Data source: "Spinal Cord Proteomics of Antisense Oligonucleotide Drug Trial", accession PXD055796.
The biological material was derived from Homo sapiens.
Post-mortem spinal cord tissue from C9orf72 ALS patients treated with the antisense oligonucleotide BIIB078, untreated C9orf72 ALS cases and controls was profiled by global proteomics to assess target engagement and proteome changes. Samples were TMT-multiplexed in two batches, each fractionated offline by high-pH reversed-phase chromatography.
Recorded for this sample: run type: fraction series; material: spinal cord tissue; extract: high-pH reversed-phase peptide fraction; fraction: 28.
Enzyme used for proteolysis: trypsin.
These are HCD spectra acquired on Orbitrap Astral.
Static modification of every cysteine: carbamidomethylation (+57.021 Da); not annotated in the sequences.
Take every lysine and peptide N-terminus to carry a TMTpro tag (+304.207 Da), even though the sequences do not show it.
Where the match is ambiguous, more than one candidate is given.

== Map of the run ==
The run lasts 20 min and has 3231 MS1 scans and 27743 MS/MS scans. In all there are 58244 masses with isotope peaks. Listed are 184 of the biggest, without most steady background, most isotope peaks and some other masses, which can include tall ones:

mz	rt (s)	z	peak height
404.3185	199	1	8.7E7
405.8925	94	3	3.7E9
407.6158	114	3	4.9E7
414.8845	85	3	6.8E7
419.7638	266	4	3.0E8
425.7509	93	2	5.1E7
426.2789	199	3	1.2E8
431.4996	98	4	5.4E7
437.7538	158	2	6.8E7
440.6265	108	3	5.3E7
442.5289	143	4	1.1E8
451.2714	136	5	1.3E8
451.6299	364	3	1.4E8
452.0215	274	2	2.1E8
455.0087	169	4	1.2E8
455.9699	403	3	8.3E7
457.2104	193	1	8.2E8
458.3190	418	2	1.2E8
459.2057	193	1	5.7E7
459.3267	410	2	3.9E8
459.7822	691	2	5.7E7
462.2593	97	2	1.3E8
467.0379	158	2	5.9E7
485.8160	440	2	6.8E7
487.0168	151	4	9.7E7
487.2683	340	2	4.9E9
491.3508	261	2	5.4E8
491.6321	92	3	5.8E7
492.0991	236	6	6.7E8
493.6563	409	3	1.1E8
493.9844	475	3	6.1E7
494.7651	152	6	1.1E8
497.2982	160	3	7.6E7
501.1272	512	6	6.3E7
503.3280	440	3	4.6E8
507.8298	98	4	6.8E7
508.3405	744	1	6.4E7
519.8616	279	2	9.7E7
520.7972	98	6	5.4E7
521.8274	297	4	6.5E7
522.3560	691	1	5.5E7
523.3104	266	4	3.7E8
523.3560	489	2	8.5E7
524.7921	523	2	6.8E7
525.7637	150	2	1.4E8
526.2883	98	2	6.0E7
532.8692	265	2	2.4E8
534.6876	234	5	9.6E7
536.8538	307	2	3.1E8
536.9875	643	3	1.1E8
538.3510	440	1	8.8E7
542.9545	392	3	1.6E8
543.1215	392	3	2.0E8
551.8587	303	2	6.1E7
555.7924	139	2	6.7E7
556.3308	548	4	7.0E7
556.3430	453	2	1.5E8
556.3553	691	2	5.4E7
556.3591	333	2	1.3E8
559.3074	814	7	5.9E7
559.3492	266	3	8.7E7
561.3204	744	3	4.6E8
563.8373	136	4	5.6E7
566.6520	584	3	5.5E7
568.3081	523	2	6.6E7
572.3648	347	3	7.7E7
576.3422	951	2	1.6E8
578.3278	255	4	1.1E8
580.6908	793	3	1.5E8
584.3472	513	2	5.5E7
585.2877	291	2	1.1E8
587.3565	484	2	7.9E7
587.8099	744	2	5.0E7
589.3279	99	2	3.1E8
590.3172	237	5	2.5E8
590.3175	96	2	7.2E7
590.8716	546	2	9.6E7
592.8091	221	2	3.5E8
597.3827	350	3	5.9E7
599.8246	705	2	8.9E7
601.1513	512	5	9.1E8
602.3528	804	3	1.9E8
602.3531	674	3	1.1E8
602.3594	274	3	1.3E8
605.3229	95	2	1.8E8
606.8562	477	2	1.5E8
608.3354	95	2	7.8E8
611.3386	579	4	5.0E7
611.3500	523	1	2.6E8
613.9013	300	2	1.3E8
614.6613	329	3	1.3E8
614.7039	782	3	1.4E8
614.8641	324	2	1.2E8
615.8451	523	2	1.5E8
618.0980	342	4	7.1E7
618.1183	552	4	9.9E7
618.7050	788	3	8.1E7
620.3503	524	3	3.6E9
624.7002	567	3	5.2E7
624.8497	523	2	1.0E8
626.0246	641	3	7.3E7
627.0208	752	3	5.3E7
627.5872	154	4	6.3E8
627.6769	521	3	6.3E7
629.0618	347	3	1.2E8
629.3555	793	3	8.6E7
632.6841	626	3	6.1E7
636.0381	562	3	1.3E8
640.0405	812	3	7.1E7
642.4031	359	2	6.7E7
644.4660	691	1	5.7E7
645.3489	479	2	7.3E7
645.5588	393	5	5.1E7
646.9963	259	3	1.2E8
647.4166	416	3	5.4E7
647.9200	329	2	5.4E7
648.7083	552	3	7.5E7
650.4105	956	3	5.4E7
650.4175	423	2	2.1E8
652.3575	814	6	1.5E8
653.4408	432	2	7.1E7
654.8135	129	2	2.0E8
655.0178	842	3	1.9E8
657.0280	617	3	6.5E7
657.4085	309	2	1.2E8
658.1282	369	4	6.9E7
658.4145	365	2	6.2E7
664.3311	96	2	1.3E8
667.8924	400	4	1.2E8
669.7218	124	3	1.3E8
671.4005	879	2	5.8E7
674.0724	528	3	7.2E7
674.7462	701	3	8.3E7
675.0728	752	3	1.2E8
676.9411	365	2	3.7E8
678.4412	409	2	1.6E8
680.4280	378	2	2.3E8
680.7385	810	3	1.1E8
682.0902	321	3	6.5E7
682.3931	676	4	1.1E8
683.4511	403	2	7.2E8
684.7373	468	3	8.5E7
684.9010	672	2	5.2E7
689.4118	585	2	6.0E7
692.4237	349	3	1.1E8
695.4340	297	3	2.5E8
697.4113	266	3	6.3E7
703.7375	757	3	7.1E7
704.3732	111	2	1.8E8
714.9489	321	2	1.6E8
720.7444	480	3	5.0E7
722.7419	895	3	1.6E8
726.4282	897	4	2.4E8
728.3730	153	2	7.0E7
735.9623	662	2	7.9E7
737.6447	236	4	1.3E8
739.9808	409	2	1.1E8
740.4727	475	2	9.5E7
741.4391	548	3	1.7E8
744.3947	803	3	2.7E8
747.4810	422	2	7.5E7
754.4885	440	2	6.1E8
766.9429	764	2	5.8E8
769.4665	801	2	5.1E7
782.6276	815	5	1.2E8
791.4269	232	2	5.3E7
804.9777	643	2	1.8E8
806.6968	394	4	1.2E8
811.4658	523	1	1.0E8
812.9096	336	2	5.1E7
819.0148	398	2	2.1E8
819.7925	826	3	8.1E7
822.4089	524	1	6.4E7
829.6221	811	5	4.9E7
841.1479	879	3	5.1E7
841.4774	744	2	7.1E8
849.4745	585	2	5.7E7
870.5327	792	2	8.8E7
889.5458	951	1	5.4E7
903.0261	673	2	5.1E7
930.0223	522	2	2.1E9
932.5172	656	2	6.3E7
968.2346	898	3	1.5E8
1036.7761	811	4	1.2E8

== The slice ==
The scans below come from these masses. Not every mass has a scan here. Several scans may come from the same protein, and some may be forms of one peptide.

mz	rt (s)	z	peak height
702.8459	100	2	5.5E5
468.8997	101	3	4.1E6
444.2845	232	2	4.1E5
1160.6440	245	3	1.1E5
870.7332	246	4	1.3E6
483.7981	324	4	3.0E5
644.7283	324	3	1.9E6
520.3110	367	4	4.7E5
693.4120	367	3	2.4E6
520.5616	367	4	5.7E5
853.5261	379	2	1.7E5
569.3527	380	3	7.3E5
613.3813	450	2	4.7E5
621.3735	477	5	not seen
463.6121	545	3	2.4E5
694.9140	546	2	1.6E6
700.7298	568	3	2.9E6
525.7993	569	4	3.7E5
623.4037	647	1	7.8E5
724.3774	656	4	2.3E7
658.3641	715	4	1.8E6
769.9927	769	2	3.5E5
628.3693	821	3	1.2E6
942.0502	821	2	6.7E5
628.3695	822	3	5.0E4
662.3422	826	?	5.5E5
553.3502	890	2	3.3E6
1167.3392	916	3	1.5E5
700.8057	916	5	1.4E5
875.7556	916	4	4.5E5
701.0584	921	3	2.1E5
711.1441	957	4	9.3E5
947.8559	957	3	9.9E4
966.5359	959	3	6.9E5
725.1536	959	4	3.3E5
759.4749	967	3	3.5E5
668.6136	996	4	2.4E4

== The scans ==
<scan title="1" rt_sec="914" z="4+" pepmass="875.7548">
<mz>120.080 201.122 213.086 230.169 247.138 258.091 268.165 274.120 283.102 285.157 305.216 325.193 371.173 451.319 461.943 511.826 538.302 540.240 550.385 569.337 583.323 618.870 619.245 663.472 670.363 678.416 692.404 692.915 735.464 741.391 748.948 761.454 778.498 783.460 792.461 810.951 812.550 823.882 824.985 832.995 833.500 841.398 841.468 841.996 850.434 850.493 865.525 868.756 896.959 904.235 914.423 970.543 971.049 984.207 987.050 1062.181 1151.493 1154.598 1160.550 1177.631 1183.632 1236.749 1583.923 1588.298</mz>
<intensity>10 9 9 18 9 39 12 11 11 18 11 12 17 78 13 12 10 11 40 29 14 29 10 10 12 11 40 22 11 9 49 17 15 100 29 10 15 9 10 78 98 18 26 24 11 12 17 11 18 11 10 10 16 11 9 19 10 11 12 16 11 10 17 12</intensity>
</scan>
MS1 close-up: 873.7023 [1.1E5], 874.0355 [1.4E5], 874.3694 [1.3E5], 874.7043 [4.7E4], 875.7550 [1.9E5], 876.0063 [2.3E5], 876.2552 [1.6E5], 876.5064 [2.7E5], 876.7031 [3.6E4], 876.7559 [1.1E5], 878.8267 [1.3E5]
Matched peaks:
m/z 451.319: y1 +K
m/z 550.385: y2 +V
m/z 663.472: y3 +L
m/z 778.498: y4 +D
m/z 865.525: y5 +S
m/z 511.826: b4^2
m/z 569.337: b5^2 +D
m/z 1236.749: b6 +V
m/z 618.870: b6^2
m/z 692.404: b7^2 +F
m/z 748.948: b8^2 +L
m/z 1583.923: b9 +S
m/z 792.461: b9^2
m/z 841.996: b10^2 +V
m/z 970.543: b12^2 +PC
m/z 783.460: b9-H2O^2
m/z 832.995: b10-H2O^2
m/z 201.122: int(LS)
m/z 258.091: int(PC)
m/z 274.120: int(CI)
m/z 285.157: int(NGI)
m/z 371.173: int(PCI)
m/z 120.080: imm F
m/z 833.500: b10-H2O^2 13C
m/z 971.049: b12^2 13C
First choice: GIKDDVFLSVPCILGQNGISDLVK
ID confidence: 0.99
Source protein: L-lactate dehydrogenase A chain (LDHA, P00338)

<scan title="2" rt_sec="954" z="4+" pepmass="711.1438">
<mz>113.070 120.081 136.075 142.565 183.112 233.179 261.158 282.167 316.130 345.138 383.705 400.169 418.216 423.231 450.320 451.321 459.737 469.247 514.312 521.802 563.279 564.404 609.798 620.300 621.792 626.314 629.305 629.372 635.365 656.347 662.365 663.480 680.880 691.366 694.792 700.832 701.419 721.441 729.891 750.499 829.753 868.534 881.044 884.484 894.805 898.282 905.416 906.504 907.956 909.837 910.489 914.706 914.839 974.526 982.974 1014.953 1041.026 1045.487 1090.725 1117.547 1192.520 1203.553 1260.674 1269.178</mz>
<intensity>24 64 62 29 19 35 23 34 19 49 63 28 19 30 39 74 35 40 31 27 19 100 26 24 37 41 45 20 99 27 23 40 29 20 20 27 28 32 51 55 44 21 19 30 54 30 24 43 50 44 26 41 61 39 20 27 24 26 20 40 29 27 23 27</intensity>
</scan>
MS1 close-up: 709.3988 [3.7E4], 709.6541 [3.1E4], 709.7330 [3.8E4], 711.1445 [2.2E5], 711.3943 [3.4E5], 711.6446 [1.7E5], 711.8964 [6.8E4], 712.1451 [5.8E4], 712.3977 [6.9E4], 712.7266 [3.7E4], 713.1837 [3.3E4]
Matched peaks:
m/z 451.321: y1 +K
m/z 564.404: y2 +L
m/z 663.480: y3 +V
m/z 750.499: y4 +S
m/z 1090.725: y7 +QVL
m/z 635.365: b4
m/z 1117.547: b8
m/z 345.138: int(TDQ)
m/z 120.081: imm F
m/z 136.075: imm Y
First choice: STAAMSTYTGIFTDQVLSVLK
ID confidence: 0.90
Source protein: Apolipoprotein C-II (APOC2, P02655)

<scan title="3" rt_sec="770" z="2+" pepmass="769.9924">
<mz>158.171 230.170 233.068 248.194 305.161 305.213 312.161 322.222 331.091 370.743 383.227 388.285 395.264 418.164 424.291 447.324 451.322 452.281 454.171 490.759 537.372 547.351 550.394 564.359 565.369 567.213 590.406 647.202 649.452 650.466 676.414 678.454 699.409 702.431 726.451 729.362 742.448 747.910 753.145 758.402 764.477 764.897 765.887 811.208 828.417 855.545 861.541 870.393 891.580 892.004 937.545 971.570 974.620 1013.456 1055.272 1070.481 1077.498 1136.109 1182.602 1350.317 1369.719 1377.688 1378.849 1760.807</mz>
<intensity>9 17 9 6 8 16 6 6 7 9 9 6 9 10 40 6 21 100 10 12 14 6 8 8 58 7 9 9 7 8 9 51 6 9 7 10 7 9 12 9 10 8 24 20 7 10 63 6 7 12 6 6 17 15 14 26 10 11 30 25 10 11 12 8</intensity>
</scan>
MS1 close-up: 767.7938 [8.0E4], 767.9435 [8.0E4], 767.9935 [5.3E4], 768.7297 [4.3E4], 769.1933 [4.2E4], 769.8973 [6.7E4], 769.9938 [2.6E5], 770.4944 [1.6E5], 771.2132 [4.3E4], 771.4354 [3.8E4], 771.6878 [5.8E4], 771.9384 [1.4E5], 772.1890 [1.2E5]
Matched peaks:
m/z 451.322: y1 +K
m/z 550.394: y2 +V
m/z 649.452: y3 +V
m/z 764.477: y4 +N[+0.9840]
m/z 861.541: y5 +P
m/z 974.620: y6 +I
m/z 452.281: b1 +F
m/z 565.369: b2 +I
m/z 678.454: b3 +I
m/z 547.351: b2-H2O
m/z 971.570: b6-H2O
m/z 424.291: a1
m/z 537.372: a2
m/z 650.466: a3
m/z 305.213: tag ion
First choice: FIIPN[+0.9840]VVK
ID confidence: 0.98
Source protein: L-lactate dehydrogenase A chain (LDHA, P00338)

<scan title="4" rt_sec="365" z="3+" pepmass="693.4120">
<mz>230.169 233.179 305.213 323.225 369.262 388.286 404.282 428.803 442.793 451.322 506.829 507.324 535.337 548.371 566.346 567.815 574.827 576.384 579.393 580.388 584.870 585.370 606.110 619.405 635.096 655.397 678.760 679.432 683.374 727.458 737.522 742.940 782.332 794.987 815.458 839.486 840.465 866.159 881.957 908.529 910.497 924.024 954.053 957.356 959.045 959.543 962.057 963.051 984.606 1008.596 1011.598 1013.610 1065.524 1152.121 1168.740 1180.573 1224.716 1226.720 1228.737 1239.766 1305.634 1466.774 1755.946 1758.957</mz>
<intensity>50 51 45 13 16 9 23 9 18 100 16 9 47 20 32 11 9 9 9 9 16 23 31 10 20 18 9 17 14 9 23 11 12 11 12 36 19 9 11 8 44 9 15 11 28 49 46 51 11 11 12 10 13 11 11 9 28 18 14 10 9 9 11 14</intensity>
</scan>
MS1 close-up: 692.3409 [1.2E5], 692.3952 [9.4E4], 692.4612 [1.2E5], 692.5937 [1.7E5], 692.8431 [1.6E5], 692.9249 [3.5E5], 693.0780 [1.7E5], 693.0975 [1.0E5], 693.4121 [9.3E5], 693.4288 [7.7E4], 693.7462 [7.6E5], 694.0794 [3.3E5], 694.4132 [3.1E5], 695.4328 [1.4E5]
Matched peaks:
m/z 451.322: y1 +K
m/z 566.346: y2 +D
m/z 679.432: y3 +L
m/z 910.497: y5 +AC
m/z 737.522: b1 +K
m/z 369.262: b1^2
m/z 442.793: b2^2 +F
m/z 506.829: b3^2 +Q
m/z 535.337: b4^2 +G
m/z 1168.740: b5 +V
m/z 584.870: b5^2
m/z 1239.766: b6 +A
m/z 305.213: tag ion
First choice: KFQGVACLDK
ID confidence: 0.99
Source protein: Myeloid cell nuclear differentiation antigen (MNDA, P41218)

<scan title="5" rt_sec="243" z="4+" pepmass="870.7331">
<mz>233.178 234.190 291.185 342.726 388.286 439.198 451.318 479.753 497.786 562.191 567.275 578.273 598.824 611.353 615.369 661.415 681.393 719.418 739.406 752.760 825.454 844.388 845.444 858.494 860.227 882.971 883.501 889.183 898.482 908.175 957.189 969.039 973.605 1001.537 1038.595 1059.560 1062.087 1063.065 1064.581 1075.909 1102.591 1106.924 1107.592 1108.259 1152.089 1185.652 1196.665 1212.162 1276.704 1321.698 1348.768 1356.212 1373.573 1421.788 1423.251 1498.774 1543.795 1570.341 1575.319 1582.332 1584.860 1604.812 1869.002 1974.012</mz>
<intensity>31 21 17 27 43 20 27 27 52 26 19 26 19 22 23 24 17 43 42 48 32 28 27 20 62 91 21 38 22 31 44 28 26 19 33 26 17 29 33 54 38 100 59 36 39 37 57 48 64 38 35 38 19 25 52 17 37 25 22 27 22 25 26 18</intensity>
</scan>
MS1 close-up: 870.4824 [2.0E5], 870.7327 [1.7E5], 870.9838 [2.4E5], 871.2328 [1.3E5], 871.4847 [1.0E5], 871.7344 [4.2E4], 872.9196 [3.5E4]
Matched peaks:
m/z 451.318: y1 +K
m/z 611.353: y2 +C
m/z 739.406: y4 +GA
m/z 1001.537: y6 +VY
m/z 719.418: b7^2
m/z 825.454: b9^2 +PD
m/z 882.971: b10^2 +D
m/z 661.415: a3
First choice: RPMGQMKPDDSKPPVYGACK with an M+1 precursor
ID confidence: 0.90
Source protein: Fumarylacetoacetase (FAH, P16930)

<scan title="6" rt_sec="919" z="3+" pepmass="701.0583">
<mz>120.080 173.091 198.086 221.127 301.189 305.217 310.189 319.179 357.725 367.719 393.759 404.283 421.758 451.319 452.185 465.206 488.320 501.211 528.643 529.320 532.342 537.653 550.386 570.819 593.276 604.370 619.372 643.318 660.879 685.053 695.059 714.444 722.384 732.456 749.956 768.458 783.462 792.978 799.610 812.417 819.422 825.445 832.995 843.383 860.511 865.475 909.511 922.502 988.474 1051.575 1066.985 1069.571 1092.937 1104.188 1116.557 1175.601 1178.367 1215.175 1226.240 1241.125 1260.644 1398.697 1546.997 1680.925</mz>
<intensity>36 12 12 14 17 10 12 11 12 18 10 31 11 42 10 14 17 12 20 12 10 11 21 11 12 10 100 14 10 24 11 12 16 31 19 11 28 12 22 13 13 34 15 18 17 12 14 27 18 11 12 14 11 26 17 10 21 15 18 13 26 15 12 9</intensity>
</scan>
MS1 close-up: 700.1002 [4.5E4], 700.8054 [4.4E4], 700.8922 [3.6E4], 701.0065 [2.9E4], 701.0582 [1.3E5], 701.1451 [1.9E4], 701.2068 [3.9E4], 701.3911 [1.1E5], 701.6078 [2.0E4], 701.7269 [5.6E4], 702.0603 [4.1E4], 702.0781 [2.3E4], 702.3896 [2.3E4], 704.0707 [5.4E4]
Matched peaks:
m/z 488.320: y4
m/z 865.475: y7 +TFE
m/z 922.502: y8 +G
m/z 1069.571: y9 +F
m/z 404.283: b1 +V
m/z 532.342: b2 +Q
m/z 619.372: b3 +S
m/z 732.456: b4 +L
m/z 860.511: b5 +Q
m/z 714.444: b4-H2O
m/z 695.059: parent-H2O^3
m/z 120.080: imm F
m/z 305.217: tag ion
First choice: VQSLQATFGTFESILR
ID confidence: 0.99
Source protein: Cytoskeleton-associated protein 4 (CKAP4, Q07065)

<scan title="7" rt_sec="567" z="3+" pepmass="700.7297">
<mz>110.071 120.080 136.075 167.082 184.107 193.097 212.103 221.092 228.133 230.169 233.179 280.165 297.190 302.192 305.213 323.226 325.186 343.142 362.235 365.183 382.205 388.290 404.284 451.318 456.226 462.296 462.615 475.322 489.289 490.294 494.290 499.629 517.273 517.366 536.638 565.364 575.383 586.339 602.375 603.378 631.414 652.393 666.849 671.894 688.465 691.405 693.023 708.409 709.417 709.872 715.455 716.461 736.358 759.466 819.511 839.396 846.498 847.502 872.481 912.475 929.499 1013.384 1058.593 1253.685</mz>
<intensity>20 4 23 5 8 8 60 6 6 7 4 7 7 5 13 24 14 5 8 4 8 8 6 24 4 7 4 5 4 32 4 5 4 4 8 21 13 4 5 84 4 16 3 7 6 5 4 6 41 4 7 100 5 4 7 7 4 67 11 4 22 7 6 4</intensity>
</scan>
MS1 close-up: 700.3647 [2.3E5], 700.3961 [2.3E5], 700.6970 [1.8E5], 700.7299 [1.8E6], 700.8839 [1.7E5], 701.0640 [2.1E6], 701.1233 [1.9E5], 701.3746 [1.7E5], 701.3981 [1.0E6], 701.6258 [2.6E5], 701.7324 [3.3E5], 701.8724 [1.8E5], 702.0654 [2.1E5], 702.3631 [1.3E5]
Matched peaks:
m/z 451.318: y1 +K
m/z 565.364: y2 +N
m/z 652.393: y3 +S
m/z 709.417: y4 +G
m/z 872.481: y5 +Y
m/z 929.499: y6 +G
m/z 1253.685: y9 +PNI
m/z 362.235: b1 +G
m/z 490.294: b2 +Q
m/z 603.378: b3 +I
m/z 716.461: b4 +L
m/z 847.502: b5 +M
m/z 1058.593: b7 +PN
m/z 691.405: y4-H2O
m/z 912.475: y6-NH3
m/z 462.296: a2
m/z 575.383: a3
m/z 688.465: a4
m/z 819.511: a5
m/z 184.107: int(PN-CO)
m/z 193.097: int(GY-CO)
m/z 212.103: int(PN)
m/z 221.092: int(GY)
m/z 228.133: int(NI)
m/z 325.186: int(PNI)
m/z 343.142: int(MPN)
m/z 382.205: int(PNIG)
m/z 456.226: int(LMPN)
m/z 136.075: imm Y
m/z 305.213: tag ion
First choice: GQILMPNIGYGSNK
ID confidence: 0.99
Source protein: Large ribosomal subunit protein eL32 (RPL32, P62910)

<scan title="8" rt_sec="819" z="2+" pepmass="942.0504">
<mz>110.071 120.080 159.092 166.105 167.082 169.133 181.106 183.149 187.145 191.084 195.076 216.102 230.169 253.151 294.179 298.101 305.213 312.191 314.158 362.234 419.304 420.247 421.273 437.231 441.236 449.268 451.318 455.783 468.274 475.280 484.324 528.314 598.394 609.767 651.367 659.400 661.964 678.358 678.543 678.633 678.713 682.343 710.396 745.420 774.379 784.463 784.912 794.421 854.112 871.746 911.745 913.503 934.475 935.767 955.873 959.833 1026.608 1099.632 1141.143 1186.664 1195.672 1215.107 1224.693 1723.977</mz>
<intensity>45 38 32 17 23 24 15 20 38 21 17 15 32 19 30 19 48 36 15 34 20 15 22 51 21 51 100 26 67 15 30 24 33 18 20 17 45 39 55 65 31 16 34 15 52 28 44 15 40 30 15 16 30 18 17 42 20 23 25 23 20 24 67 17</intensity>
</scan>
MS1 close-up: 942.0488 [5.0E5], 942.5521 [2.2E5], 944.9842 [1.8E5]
Matched peaks:
m/z 451.318: y1 +K
m/z 598.394: y2 +F
m/z 784.463: y3 +W
m/z 913.503: y4 +E
m/z 1026.608: y5 +I
m/z 1224.693: y7 +PT
m/z 362.234: b1 +G
m/z 449.268: b2 +S
m/z 659.400: b4 +PL
m/z 1099.632: b8
m/z 528.314: b3-H2O
m/z 421.273: a2
m/z 294.179: int(LPT-H2O)
m/z 312.191: int(LPT)
m/z 441.236: int(PTIE)
m/z 651.367: int(PLPTIE)
m/z 774.379: int(PTIEWF)
m/z 120.080: imm F
m/z 159.092: imm W
m/z 305.213: tag ion
First choice: GSPLPTIEWFK
ID confidence: 0.99
Source protein: Neuronal cell adhesion molecule (NRCAM, Q92823)

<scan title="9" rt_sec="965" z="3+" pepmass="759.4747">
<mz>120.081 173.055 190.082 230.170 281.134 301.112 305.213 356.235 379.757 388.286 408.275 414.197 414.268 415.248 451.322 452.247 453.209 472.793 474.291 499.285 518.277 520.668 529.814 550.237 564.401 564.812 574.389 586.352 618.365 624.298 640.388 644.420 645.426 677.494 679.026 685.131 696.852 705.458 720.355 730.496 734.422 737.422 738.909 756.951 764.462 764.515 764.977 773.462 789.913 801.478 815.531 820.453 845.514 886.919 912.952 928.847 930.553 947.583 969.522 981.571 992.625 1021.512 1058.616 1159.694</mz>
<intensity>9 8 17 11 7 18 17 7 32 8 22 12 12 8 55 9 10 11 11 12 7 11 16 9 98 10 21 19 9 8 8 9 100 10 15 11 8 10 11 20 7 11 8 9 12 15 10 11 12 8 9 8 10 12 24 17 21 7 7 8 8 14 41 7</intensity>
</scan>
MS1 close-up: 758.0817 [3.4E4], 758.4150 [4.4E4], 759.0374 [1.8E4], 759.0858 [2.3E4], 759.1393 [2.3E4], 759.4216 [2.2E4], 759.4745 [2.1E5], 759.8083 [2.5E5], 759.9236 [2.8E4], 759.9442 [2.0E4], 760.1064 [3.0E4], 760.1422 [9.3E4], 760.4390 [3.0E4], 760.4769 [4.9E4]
Matched peaks:
m/z 451.322: y1 +K
m/z 564.401: y2 +I
m/z 677.494: y3 +I
m/z 764.515: y4 +S
m/z 992.625: y6 +DL
m/z 574.389: b3 +IGV
m/z 645.426: b4 +A
m/z 815.531: b6 +IG
m/z 930.553: b7 +D
m/z 1058.616: b8 +Q
m/z 301.112: int(GDQ)
m/z 414.197: int(IGDQ)
m/z 305.213: tag ion
First choice: IGVAIGDQILDLSIIK
ID confidence: 0.99
Source protein: Fumarylacetoacetase (FAH, P16930)

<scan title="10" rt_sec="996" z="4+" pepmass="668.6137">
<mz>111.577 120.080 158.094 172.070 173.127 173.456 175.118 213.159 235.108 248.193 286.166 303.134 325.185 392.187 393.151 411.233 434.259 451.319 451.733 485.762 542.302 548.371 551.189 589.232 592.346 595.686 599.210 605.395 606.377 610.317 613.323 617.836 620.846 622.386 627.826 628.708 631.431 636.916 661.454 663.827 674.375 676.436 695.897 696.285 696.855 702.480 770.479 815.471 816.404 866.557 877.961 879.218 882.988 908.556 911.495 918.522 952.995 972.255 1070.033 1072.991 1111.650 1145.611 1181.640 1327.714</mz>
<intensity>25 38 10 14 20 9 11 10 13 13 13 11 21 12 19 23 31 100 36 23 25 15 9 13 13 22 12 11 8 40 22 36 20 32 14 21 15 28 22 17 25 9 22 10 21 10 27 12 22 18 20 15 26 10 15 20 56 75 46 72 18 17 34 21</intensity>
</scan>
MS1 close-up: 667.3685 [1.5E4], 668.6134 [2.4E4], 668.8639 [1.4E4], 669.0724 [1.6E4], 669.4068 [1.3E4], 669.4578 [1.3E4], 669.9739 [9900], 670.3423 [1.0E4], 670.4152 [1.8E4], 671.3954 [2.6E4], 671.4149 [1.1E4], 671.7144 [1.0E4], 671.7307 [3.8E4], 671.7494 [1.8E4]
Matched peaks: none made
First choice: no reliable match

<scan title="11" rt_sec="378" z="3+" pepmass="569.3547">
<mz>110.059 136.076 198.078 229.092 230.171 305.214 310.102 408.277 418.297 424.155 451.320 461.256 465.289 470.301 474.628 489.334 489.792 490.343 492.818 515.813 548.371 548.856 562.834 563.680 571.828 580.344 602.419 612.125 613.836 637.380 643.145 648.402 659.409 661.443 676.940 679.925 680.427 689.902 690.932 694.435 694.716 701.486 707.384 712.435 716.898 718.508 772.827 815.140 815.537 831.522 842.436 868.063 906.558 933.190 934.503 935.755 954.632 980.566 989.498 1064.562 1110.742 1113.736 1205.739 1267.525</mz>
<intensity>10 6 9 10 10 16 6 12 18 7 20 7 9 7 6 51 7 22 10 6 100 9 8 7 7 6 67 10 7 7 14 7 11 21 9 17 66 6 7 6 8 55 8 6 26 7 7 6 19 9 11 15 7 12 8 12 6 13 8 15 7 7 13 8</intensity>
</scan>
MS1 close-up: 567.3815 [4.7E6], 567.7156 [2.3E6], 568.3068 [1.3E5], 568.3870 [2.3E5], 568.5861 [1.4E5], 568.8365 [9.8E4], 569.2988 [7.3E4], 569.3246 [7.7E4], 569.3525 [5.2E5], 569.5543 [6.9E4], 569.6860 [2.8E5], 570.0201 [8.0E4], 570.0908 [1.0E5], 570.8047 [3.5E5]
Matched peaks:
m/z 451.320: y1 +K
m/z 548.371: y2 +P
m/z 418.297: b1 +L
m/z 489.334: b2 +A
m/z 602.419: b3 +L
m/z 701.486: b4 +V
m/z 659.409: y3-NH3
m/z 563.680: parent-NH3^3
m/z 305.214: tag ion
First choice: LALVNNTQPK
ID confidence: 0.99
Source protein: Superkiller complex protein 3 (SKIC3, Q6PGP7)

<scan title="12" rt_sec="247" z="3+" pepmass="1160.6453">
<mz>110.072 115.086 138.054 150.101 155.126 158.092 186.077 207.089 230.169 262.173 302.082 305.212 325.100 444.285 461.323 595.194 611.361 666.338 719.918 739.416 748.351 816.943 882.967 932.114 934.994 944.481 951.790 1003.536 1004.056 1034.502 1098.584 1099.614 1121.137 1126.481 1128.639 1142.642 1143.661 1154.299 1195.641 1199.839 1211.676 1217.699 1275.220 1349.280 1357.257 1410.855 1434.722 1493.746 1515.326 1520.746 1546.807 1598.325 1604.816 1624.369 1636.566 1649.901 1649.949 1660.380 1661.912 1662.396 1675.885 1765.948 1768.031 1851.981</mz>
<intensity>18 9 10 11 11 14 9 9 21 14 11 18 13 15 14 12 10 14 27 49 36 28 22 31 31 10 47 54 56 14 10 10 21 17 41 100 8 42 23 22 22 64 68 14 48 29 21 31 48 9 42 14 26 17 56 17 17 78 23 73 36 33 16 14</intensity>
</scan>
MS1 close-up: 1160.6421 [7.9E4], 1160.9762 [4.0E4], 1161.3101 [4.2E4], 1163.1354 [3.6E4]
Matched peaks:
m/z 611.361: y2 +CK
m/z 739.416: y4 +GA
m/z 1098.584: y7 +PVY
m/z 1195.641: y8 +P
m/z 461.323: b1 +R
m/z 1649.901: b9
m/z 882.967: b10^2 +D
m/z 1851.981: b11 +S
m/z 1142.642: b12^2 +K
m/z 816.943: b9-NH3^2
m/z 1154.299: parent-H2O^3
m/z 305.212: tag ion
First choice: RPMGQMKPDDSKPPVYGACK with an M+1 precursor
ID confidence: 0.70
Source protein: Fumarylacetoacetase (FAH, P16930), if the peptide is right

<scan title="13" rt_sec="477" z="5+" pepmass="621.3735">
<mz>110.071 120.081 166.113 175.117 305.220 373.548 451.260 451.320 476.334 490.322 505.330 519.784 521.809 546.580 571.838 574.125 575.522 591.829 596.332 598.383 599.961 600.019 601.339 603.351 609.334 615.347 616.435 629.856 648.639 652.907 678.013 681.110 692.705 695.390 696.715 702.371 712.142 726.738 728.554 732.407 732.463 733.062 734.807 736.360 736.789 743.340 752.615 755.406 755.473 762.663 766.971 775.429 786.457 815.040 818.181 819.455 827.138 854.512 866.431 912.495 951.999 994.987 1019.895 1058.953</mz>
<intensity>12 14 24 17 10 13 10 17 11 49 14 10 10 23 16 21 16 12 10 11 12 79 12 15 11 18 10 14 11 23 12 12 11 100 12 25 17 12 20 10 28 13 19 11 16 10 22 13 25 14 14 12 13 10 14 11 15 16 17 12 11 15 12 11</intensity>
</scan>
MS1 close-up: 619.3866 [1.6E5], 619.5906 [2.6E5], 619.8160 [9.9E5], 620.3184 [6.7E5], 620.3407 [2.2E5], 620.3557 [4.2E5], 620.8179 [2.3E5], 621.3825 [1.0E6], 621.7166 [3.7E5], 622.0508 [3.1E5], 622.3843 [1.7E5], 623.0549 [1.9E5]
Matched peaks:
m/z 451.320: y1 +K
m/z 598.383: y2 +F
m/z 521.809: y6^2
m/z 786.457: y11^2
m/z 490.322: b3^2 +EKL
m/z 652.907: b6^2 +PLD
m/z 110.071: imm H
m/z 120.081: imm F
First choice: EKLPLDINPVVHPHGHIFK
ID confidence: 0.90
Source protein: Tubulin--tyrosine ligase-like protein 12 (TTLL12, Q14166)

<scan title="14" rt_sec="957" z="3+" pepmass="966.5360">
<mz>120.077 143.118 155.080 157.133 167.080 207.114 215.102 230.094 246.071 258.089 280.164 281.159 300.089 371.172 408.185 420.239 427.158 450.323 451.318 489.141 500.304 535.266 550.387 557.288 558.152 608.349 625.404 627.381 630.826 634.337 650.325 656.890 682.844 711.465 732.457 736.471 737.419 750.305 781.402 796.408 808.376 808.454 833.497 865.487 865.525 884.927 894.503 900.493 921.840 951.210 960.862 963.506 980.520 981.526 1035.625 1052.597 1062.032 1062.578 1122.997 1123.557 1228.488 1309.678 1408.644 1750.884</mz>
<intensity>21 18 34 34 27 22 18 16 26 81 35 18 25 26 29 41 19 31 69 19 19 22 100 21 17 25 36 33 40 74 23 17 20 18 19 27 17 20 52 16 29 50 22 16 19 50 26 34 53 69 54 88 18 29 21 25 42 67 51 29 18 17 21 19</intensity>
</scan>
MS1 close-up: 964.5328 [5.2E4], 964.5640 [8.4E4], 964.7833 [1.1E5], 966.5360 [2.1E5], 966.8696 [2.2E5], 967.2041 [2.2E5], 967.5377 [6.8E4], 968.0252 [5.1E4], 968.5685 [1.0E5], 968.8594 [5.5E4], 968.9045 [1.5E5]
Against scan 1, the neutral mass is about 602.40 Da lighter. Shared peaks include that scan's y1, y2 and y5. Shifted by that mass: scan 1's b6 to 634.337 (b3 here), b9 to 981.526 (b6 here).
Matched peaks:
m/z 451.318: y1 +K
m/z 550.387: y2 +V
m/z 865.525: y5 +SDL
m/z 1035.625: y7 +GI
m/z 420.239: b1 +D
m/z 535.266: b2 +D
m/z 634.337: b3 +V
m/z 781.402: b4 +F
m/z 981.526: b6 +LS
m/z 900.493: y14-H2O^2
m/z 963.506: b6-H2O
m/z 1062.578: b7-H2O
m/z 960.862: parent-NH3^3
m/z 371.172: int(PCI)
First choice: DDVFLSVPCILGQNGISDLVK
ID confidence: 0.99
Source protein: L-lactate dehydrogenase A chain (LDHA, P00338)

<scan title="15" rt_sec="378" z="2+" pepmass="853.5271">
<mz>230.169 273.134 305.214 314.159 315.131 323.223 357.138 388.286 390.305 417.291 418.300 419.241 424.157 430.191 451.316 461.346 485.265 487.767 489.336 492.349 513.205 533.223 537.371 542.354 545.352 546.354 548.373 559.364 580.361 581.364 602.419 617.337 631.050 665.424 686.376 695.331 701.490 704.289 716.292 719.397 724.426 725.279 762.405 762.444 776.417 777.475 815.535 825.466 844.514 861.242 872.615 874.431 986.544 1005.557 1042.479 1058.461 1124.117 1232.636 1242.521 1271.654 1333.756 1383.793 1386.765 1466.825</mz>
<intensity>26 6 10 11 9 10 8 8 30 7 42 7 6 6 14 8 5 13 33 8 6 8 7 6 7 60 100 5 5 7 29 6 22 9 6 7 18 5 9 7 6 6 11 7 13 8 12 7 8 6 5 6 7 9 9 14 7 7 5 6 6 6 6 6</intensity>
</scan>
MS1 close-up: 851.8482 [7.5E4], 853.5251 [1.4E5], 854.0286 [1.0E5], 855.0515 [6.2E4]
The same neutral mass as scan 11, at another charge and at about the same time. Recurring here: that scan's b1, b2, b3, b4, y1 and y2.
Matched peaks:
m/z 451.316: y1 +K
m/z 548.373: y2 +P
m/z 777.475: y4 +TQ
m/z 1005.557: y6 +NN
m/z 418.300: b1 +L
m/z 489.336: b2 +A
m/z 602.419: b3 +L
m/z 701.490: b4 +V
m/z 815.535: b5 +N
m/z 390.305: a1
m/z 461.346: a2
m/z 844.514: parent-H2O^2
m/z 305.214: tag ion
First choice: LALVNNTQPK
ID confidence: 0.99
Source protein: Superkiller complex protein 3 (SKIC3, Q6PGP7)

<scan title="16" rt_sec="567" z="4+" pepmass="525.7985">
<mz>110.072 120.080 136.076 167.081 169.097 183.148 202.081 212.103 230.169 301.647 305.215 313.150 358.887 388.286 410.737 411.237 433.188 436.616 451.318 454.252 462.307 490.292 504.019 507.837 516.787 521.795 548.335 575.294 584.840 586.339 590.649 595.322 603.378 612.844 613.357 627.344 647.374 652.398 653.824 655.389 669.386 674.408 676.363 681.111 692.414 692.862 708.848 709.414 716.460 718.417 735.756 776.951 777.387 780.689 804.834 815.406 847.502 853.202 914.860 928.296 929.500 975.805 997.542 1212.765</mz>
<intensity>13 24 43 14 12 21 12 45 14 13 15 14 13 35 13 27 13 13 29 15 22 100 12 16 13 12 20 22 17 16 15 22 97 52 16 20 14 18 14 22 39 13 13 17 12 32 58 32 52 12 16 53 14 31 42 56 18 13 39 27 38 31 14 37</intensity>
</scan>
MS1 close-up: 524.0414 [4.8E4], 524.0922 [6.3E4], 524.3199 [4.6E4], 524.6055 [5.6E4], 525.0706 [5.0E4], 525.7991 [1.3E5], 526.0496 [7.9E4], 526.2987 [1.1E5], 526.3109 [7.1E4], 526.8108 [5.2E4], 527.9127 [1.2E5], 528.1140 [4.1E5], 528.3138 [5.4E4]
The same neutral mass as scan 7, in a different charge state and at about the same time. Shared peaks include that scan's b2, b3, b4, b5, y1, y3, y4 and y6.
Matched peaks:
m/z 451.318: y1 +K
m/z 652.398: y3 +SN
m/z 709.414: y4 +G
m/z 929.500: y6 +GY
m/z 521.795: y7^2 +I
m/z 627.344: y9^2 +PN
m/z 692.862: y10^2 +M
m/z 490.292: b2 +GQ
m/z 603.378: b3 +I
m/z 716.460: b4 +L
m/z 847.502: b5 +M
m/z 548.335: y2-NH3
m/z 136.076: imm Y
m/z 305.215: tag ion
First choice: GQILMPNIGYGSNK
ID confidence: 0.99
Source protein: Large ribosomal subunit protein eL32 (RPL32, P62910)

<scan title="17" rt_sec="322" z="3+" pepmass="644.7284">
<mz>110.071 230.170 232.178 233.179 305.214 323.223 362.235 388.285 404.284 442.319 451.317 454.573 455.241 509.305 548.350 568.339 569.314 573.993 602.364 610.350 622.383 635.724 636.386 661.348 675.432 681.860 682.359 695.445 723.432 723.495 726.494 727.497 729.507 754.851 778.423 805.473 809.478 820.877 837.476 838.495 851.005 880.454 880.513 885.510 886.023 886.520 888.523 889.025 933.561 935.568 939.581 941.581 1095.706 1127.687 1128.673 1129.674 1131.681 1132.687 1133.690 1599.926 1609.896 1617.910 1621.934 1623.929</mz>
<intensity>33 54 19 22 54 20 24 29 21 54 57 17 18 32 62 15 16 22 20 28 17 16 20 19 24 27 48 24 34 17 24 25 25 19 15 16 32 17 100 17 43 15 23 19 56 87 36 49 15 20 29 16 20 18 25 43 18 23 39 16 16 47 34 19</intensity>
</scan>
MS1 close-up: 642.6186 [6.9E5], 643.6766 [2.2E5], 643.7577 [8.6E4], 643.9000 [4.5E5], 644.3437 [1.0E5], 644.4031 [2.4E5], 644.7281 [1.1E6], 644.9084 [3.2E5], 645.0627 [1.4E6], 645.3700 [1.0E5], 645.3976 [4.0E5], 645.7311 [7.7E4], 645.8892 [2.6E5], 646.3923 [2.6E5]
Matched peaks:
m/z 451.317: y1 +K
m/z 442.319: y2^2 +K
m/z 1095.706: y4 +PD
m/z 548.350: y4^2
m/z 362.235: b1 +G
m/z 509.305: b2 +F
m/z 610.350: b3 +T
m/z 723.432: b4 +L
m/z 837.476: b5 +N
m/z 809.478: a5
m/z 305.214: tag ion
First choice: GFTLNPDKK
ID confidence: 0.99
Source protein: Matrilin-2 (MATN2, O00339)

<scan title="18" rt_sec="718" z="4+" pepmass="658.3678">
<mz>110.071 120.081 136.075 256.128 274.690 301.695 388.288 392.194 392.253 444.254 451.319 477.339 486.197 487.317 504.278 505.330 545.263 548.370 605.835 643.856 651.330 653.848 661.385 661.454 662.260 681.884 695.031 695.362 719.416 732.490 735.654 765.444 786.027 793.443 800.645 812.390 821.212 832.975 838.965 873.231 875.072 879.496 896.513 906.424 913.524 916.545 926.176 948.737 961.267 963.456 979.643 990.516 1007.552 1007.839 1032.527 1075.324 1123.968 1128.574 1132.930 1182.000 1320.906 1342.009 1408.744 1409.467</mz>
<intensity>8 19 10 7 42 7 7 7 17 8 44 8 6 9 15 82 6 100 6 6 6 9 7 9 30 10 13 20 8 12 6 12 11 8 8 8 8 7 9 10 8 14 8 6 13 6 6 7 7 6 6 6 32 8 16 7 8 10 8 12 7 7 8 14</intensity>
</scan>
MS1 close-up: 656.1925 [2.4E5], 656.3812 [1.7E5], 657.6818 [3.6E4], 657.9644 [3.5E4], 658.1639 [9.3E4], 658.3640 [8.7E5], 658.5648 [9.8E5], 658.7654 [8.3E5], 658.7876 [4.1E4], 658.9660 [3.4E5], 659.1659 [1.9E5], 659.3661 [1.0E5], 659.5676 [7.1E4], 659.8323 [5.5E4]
Matched peaks:
m/z 451.319: y1 +K
m/z 548.370: y2 +P
m/z 274.690: y2^2
m/z 661.454: y3 +L
m/z 732.490: y4 +A
m/z 392.253: b1 +S
m/z 505.330: b2 +L
m/z 765.444: b4 +PY
m/z 879.496: b5 +N
m/z 1007.552: b6 +Q
m/z 487.317: b2-H2O
m/z 990.516: b6-NH3
m/z 477.339: a2
m/z 256.128: int(PGT)
m/z 136.075: imm Y
First choice: SLPYNQPGTCYTLVALPK
ID confidence: 0.99
Source protein: Coatomer subunit gamma-1 (COPG1, Q9Y678)

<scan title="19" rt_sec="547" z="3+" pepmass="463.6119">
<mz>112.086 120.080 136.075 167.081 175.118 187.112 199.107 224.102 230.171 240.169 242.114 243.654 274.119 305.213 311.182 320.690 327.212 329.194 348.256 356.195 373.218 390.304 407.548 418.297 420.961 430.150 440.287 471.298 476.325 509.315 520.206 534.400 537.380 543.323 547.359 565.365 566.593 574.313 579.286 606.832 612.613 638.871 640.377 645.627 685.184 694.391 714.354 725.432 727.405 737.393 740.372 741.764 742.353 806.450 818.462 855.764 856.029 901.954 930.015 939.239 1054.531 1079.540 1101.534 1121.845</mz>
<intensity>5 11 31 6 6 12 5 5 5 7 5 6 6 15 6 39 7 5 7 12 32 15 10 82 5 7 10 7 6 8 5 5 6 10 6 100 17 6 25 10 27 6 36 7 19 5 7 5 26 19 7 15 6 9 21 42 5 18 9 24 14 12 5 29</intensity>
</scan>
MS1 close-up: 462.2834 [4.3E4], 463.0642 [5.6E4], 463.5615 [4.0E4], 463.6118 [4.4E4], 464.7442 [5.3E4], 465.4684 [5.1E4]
Matched peaks:
m/z 175.118: y1 +R
m/z 373.218: y3 +PT
m/z 187.112: y3^2
m/z 243.654: y4^2 +L
m/z 543.323: y5 +G
m/z 640.377: y6 +P
m/z 320.690: y6^2
m/z 727.405: y7 +S
m/z 418.297: b1 +L
m/z 565.365: b2 +F
m/z 356.195: y3-NH3
m/z 806.450: y8-H2O
m/z 547.359: b2-H2O
m/z 390.304: a1
m/z 199.107: int(PT)
m/z 224.102: int(SPG-H2O)
m/z 242.114: int(SPG)
m/z 112.086: imm R-NH3
m/z 120.080: imm F
m/z 305.213: tag ion
First choice: LFPSPGLPTR
ID confidence: 0.99
Source protein: Patatin-like phospholipase domain-containing protein 6 (PNPLA6, Q8IY17)

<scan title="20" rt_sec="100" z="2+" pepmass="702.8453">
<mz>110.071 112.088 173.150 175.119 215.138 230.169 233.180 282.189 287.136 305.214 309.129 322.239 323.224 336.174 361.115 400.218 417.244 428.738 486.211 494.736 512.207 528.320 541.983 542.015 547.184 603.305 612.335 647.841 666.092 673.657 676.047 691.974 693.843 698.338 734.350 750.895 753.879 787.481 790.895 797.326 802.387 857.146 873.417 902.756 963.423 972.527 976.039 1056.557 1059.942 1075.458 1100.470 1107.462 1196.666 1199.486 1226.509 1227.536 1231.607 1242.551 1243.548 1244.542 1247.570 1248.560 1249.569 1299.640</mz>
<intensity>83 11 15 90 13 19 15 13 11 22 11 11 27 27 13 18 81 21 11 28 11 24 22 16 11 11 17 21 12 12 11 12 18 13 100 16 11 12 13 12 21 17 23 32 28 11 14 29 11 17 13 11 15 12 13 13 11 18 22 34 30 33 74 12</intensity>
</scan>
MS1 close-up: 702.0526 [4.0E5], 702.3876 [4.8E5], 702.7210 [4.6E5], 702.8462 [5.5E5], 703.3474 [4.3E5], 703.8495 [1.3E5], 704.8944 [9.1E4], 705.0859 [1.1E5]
Matched peaks:
m/z 175.119: y1 +R
m/z 417.244: y3 +LE
m/z 603.305: y5 +AD
m/z 734.350: y6 +M
m/z 963.423: y8 +ND
m/z 802.387: b4
m/z 873.417: b5 +A
m/z 494.736: b6^2 +D
m/z 287.136: y2-NH3
m/z 400.218: y3-NH3
m/z 486.211: b6-NH3^2
m/z 528.320: a2
m/z 693.843: parent-H2O^2
m/z 361.115: int(NDM)
m/z 110.071: imm H
m/z 112.088: imm R-NH3
m/z 305.214: tag ion
First choice: HNDMADLER
ID confidence: 0.99
Source protein: Serine palmitoyltransferase 1 (SPTLC1, O15269)

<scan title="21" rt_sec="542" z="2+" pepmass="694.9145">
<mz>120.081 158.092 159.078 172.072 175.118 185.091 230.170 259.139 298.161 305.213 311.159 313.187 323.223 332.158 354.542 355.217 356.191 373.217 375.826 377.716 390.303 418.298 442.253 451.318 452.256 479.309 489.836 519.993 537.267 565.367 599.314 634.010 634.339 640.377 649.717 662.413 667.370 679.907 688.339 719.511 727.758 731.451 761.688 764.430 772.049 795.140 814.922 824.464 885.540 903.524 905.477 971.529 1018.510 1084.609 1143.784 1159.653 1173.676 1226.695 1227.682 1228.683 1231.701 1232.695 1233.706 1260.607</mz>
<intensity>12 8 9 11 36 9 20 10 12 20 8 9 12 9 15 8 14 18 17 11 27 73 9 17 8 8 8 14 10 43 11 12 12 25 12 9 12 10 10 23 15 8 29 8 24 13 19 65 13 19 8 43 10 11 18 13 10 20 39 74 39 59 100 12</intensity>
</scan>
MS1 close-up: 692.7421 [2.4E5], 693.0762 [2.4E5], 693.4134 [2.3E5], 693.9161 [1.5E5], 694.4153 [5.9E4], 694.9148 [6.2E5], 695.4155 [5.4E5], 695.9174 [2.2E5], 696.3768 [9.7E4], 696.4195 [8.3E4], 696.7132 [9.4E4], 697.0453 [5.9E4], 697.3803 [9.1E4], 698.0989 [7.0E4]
Same neutral mass as scan 19, at another charge and at about the same time. Shared peaks include scan 19's b1, b2, y1, y3 and y6.
Matched peaks:
m/z 175.118: y1 +R
m/z 373.217: y3 +PT
m/z 640.377: y6 +PGL
m/z 824.464: y8 +PS
m/z 971.529: y9 +F
m/z 418.298: b1 +L
m/z 565.367: b2 +F
m/z 662.413: b3 +P
m/z 903.524: b6 +SPG
m/z 158.092: y1-NH3
m/z 259.139: y2-NH3
m/z 356.191: y3-NH3
m/z 390.303: a1
m/z 332.158: int(FPS)
m/z 120.081: imm F
m/z 305.213: tag ion
First choice: LFPSPGLPTR
ID confidence: 0.99
Source protein: Patatin-like phospholipase domain-containing protein 6 (PNPLA6, Q8IY17)

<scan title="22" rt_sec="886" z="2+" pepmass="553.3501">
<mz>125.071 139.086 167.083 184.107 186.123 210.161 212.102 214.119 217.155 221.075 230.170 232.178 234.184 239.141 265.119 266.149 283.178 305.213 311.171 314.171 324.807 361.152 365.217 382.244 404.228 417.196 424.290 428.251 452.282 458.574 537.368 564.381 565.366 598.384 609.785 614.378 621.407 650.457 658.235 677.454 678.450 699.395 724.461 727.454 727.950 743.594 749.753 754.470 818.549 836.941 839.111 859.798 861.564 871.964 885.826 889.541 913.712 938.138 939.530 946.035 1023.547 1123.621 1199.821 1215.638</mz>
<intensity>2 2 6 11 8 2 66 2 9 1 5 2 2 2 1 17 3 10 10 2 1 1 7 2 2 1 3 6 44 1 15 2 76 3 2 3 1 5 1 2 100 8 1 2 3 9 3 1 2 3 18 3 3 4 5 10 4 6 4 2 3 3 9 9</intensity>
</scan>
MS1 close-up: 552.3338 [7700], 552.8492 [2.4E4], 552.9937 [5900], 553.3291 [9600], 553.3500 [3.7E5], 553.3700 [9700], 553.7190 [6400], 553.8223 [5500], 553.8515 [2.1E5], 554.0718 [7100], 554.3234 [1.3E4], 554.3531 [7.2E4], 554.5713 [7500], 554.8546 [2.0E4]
Relative to scan 3, this peptide measures about 433.28 Da lighter. Recurring here: that scan's b1, b2 and b3. Shifted by that mass: scan 3's y5 to 428.251 (y4 here).
Matched peaks:
m/z 217.155: y2 +VV
m/z 428.251: y4 +PN
m/z 452.282: b1 +F
m/z 565.366: b2 +I
m/z 678.450: b3 +I
m/z 889.541: b5 +PN
m/z 314.171: y3-NH3
m/z 424.290: a1
m/z 537.368: a2
m/z 650.457: a3
m/z 184.107: int(PN-CO)
m/z 186.123: int(NV-CO)
m/z 212.102: int(PN)
m/z 214.119: int(NV)
m/z 311.171: int(PNV)
m/z 305.213: tag ion
First choice: FIIPNVV
ID confidence: 0.55
Source protein: L-lactate dehydrogenase A chain (LDHA, P00338), if the peptide is right

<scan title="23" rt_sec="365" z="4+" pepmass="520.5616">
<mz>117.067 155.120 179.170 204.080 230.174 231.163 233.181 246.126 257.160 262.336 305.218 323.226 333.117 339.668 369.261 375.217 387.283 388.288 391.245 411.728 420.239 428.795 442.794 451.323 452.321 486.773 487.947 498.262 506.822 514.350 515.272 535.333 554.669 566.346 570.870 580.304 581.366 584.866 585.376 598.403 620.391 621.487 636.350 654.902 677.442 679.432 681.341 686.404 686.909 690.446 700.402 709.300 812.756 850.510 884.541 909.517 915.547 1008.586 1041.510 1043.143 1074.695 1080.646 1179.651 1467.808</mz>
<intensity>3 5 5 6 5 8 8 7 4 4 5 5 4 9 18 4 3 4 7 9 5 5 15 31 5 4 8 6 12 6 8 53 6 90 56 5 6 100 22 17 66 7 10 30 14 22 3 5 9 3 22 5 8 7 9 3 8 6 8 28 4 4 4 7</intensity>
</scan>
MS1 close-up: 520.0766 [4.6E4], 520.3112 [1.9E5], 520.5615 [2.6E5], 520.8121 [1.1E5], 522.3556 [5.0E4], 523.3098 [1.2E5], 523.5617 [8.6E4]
Matched peaks:
m/z 451.323: y1 +K
m/z 566.346: y2 +D
m/z 679.432: y3 +L
m/z 420.239: y4^2 +C
m/z 369.261: b1^2 +K
m/z 442.794: b2^2 +F
m/z 506.822: b3^2 +Q
m/z 535.333: b4^2 +G
m/z 584.866: b5^2 +V
m/z 620.391: b6^2 +A
m/z 700.402: b7^2 +C
m/z 411.728: y4-NH3^2
First choice: KFQGVACLDK with an M+1 precursor
ID confidence: 0.99
Source protein: Myeloid cell nuclear differentiation antigen (MNDA, P41218)

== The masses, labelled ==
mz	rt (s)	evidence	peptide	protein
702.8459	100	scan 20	HNDMADLER	SPTLC1
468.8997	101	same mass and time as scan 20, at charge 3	HNDMADLER	SPTLC1
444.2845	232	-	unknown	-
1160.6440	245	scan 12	RPMGQMKPDDSKPPVYGACK with an M+1 precursor (uncertain)	FAH, if the peptide is right
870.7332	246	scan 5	RPMGQMKPDDSKPPVYGACK with an M+1 precursor	FAH
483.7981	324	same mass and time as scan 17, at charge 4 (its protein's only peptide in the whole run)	GFTLNPDKK	MATN2 (rests on one peptide)
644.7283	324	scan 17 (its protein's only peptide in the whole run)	GFTLNPDKK	MATN2 (rests on one peptide)
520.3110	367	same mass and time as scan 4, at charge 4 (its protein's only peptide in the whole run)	KFQGVACLDK	MNDA (rests on one peptide)
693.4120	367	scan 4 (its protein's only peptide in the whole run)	KFQGVACLDK	MNDA (rests on one peptide)
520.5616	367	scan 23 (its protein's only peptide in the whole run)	KFQGVACLDK with an M+1 precursor	MNDA (rests on one peptide)
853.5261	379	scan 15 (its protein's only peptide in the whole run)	LALVNNTQPK	SKIC3 (rests on one peptide)
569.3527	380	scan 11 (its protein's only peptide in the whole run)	LALVNNTQPK	SKIC3 (rests on one peptide)
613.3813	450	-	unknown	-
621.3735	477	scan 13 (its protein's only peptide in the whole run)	EKLPLDINPVVHPHGHIFK	TTLL12 (rests on one peptide)
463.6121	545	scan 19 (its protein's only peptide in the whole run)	LFPSPGLPTR	PNPLA6 (rests on one peptide)
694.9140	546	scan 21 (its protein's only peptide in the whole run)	LFPSPGLPTR	PNPLA6 (rests on one peptide)
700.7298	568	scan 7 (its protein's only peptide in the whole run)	GQILMPNIGYGSNK	RPL32 (rests on one peptide)
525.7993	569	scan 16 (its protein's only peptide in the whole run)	GQILMPNIGYGSNK	RPL32 (rests on one peptide)
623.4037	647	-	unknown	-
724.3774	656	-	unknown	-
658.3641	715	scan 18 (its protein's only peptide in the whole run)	SLPYNQPGTCYTLVALPK	COPG1 (rests on one peptide)
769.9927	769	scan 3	FIIPN[+0.9840]VVK	LDHA
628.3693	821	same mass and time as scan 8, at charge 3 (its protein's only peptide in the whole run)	GSPLPTIEWFK	NRCAM (rests on one peptide)
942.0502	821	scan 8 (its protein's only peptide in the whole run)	GSPLPTIEWFK	NRCAM (rests on one peptide)
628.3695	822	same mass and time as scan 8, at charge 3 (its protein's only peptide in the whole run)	GSPLPTIEWFK	NRCAM (rests on one peptide)
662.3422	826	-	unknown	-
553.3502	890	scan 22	FIIPNVV (uncertain)	LDHA, if the peptide is right
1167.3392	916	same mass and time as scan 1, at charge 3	GIKDDVFLSVPCILGQNGISDLVK	LDHA
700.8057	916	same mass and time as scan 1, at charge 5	GIKDDVFLSVPCILGQNGISDLVK	LDHA
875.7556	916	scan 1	GIKDDVFLSVPCILGQNGISDLVK	LDHA
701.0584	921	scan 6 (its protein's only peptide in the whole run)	VQSLQATFGTFESILR	CKAP4 (rests on one peptide)
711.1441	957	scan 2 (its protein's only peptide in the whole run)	STAAMSTYTGIFTDQVLSVLK	APOC2 (rests on one peptide)
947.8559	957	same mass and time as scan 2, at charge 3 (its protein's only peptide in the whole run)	STAAMSTYTGIFTDQVLSVLK	APOC2 (rests on one peptide)
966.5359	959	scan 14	DDVFLSVPCILGQNGISDLVK	LDHA
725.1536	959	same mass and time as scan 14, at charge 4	DDVFLSVPCILGQNGISDLVK	LDHA
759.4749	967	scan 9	IGVAIGDQILDLSIIK	FAH
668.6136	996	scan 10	unknown	-

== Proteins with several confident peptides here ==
- Scans 1, 3 and 14: 3 peptides of L-lactate dehydrogenase A chain (LDHA, P00338). These scans cover residues 119-126 and 282-305 of its 332 residues. Scan 22 may belong here too.
- Scans 5 and 9: 2 peptides of Fumarylacetoacetase (FAH, P16930). These scans cover residues 32-47 and 175-194 of its 419 residues. Scan 12 may belong here too.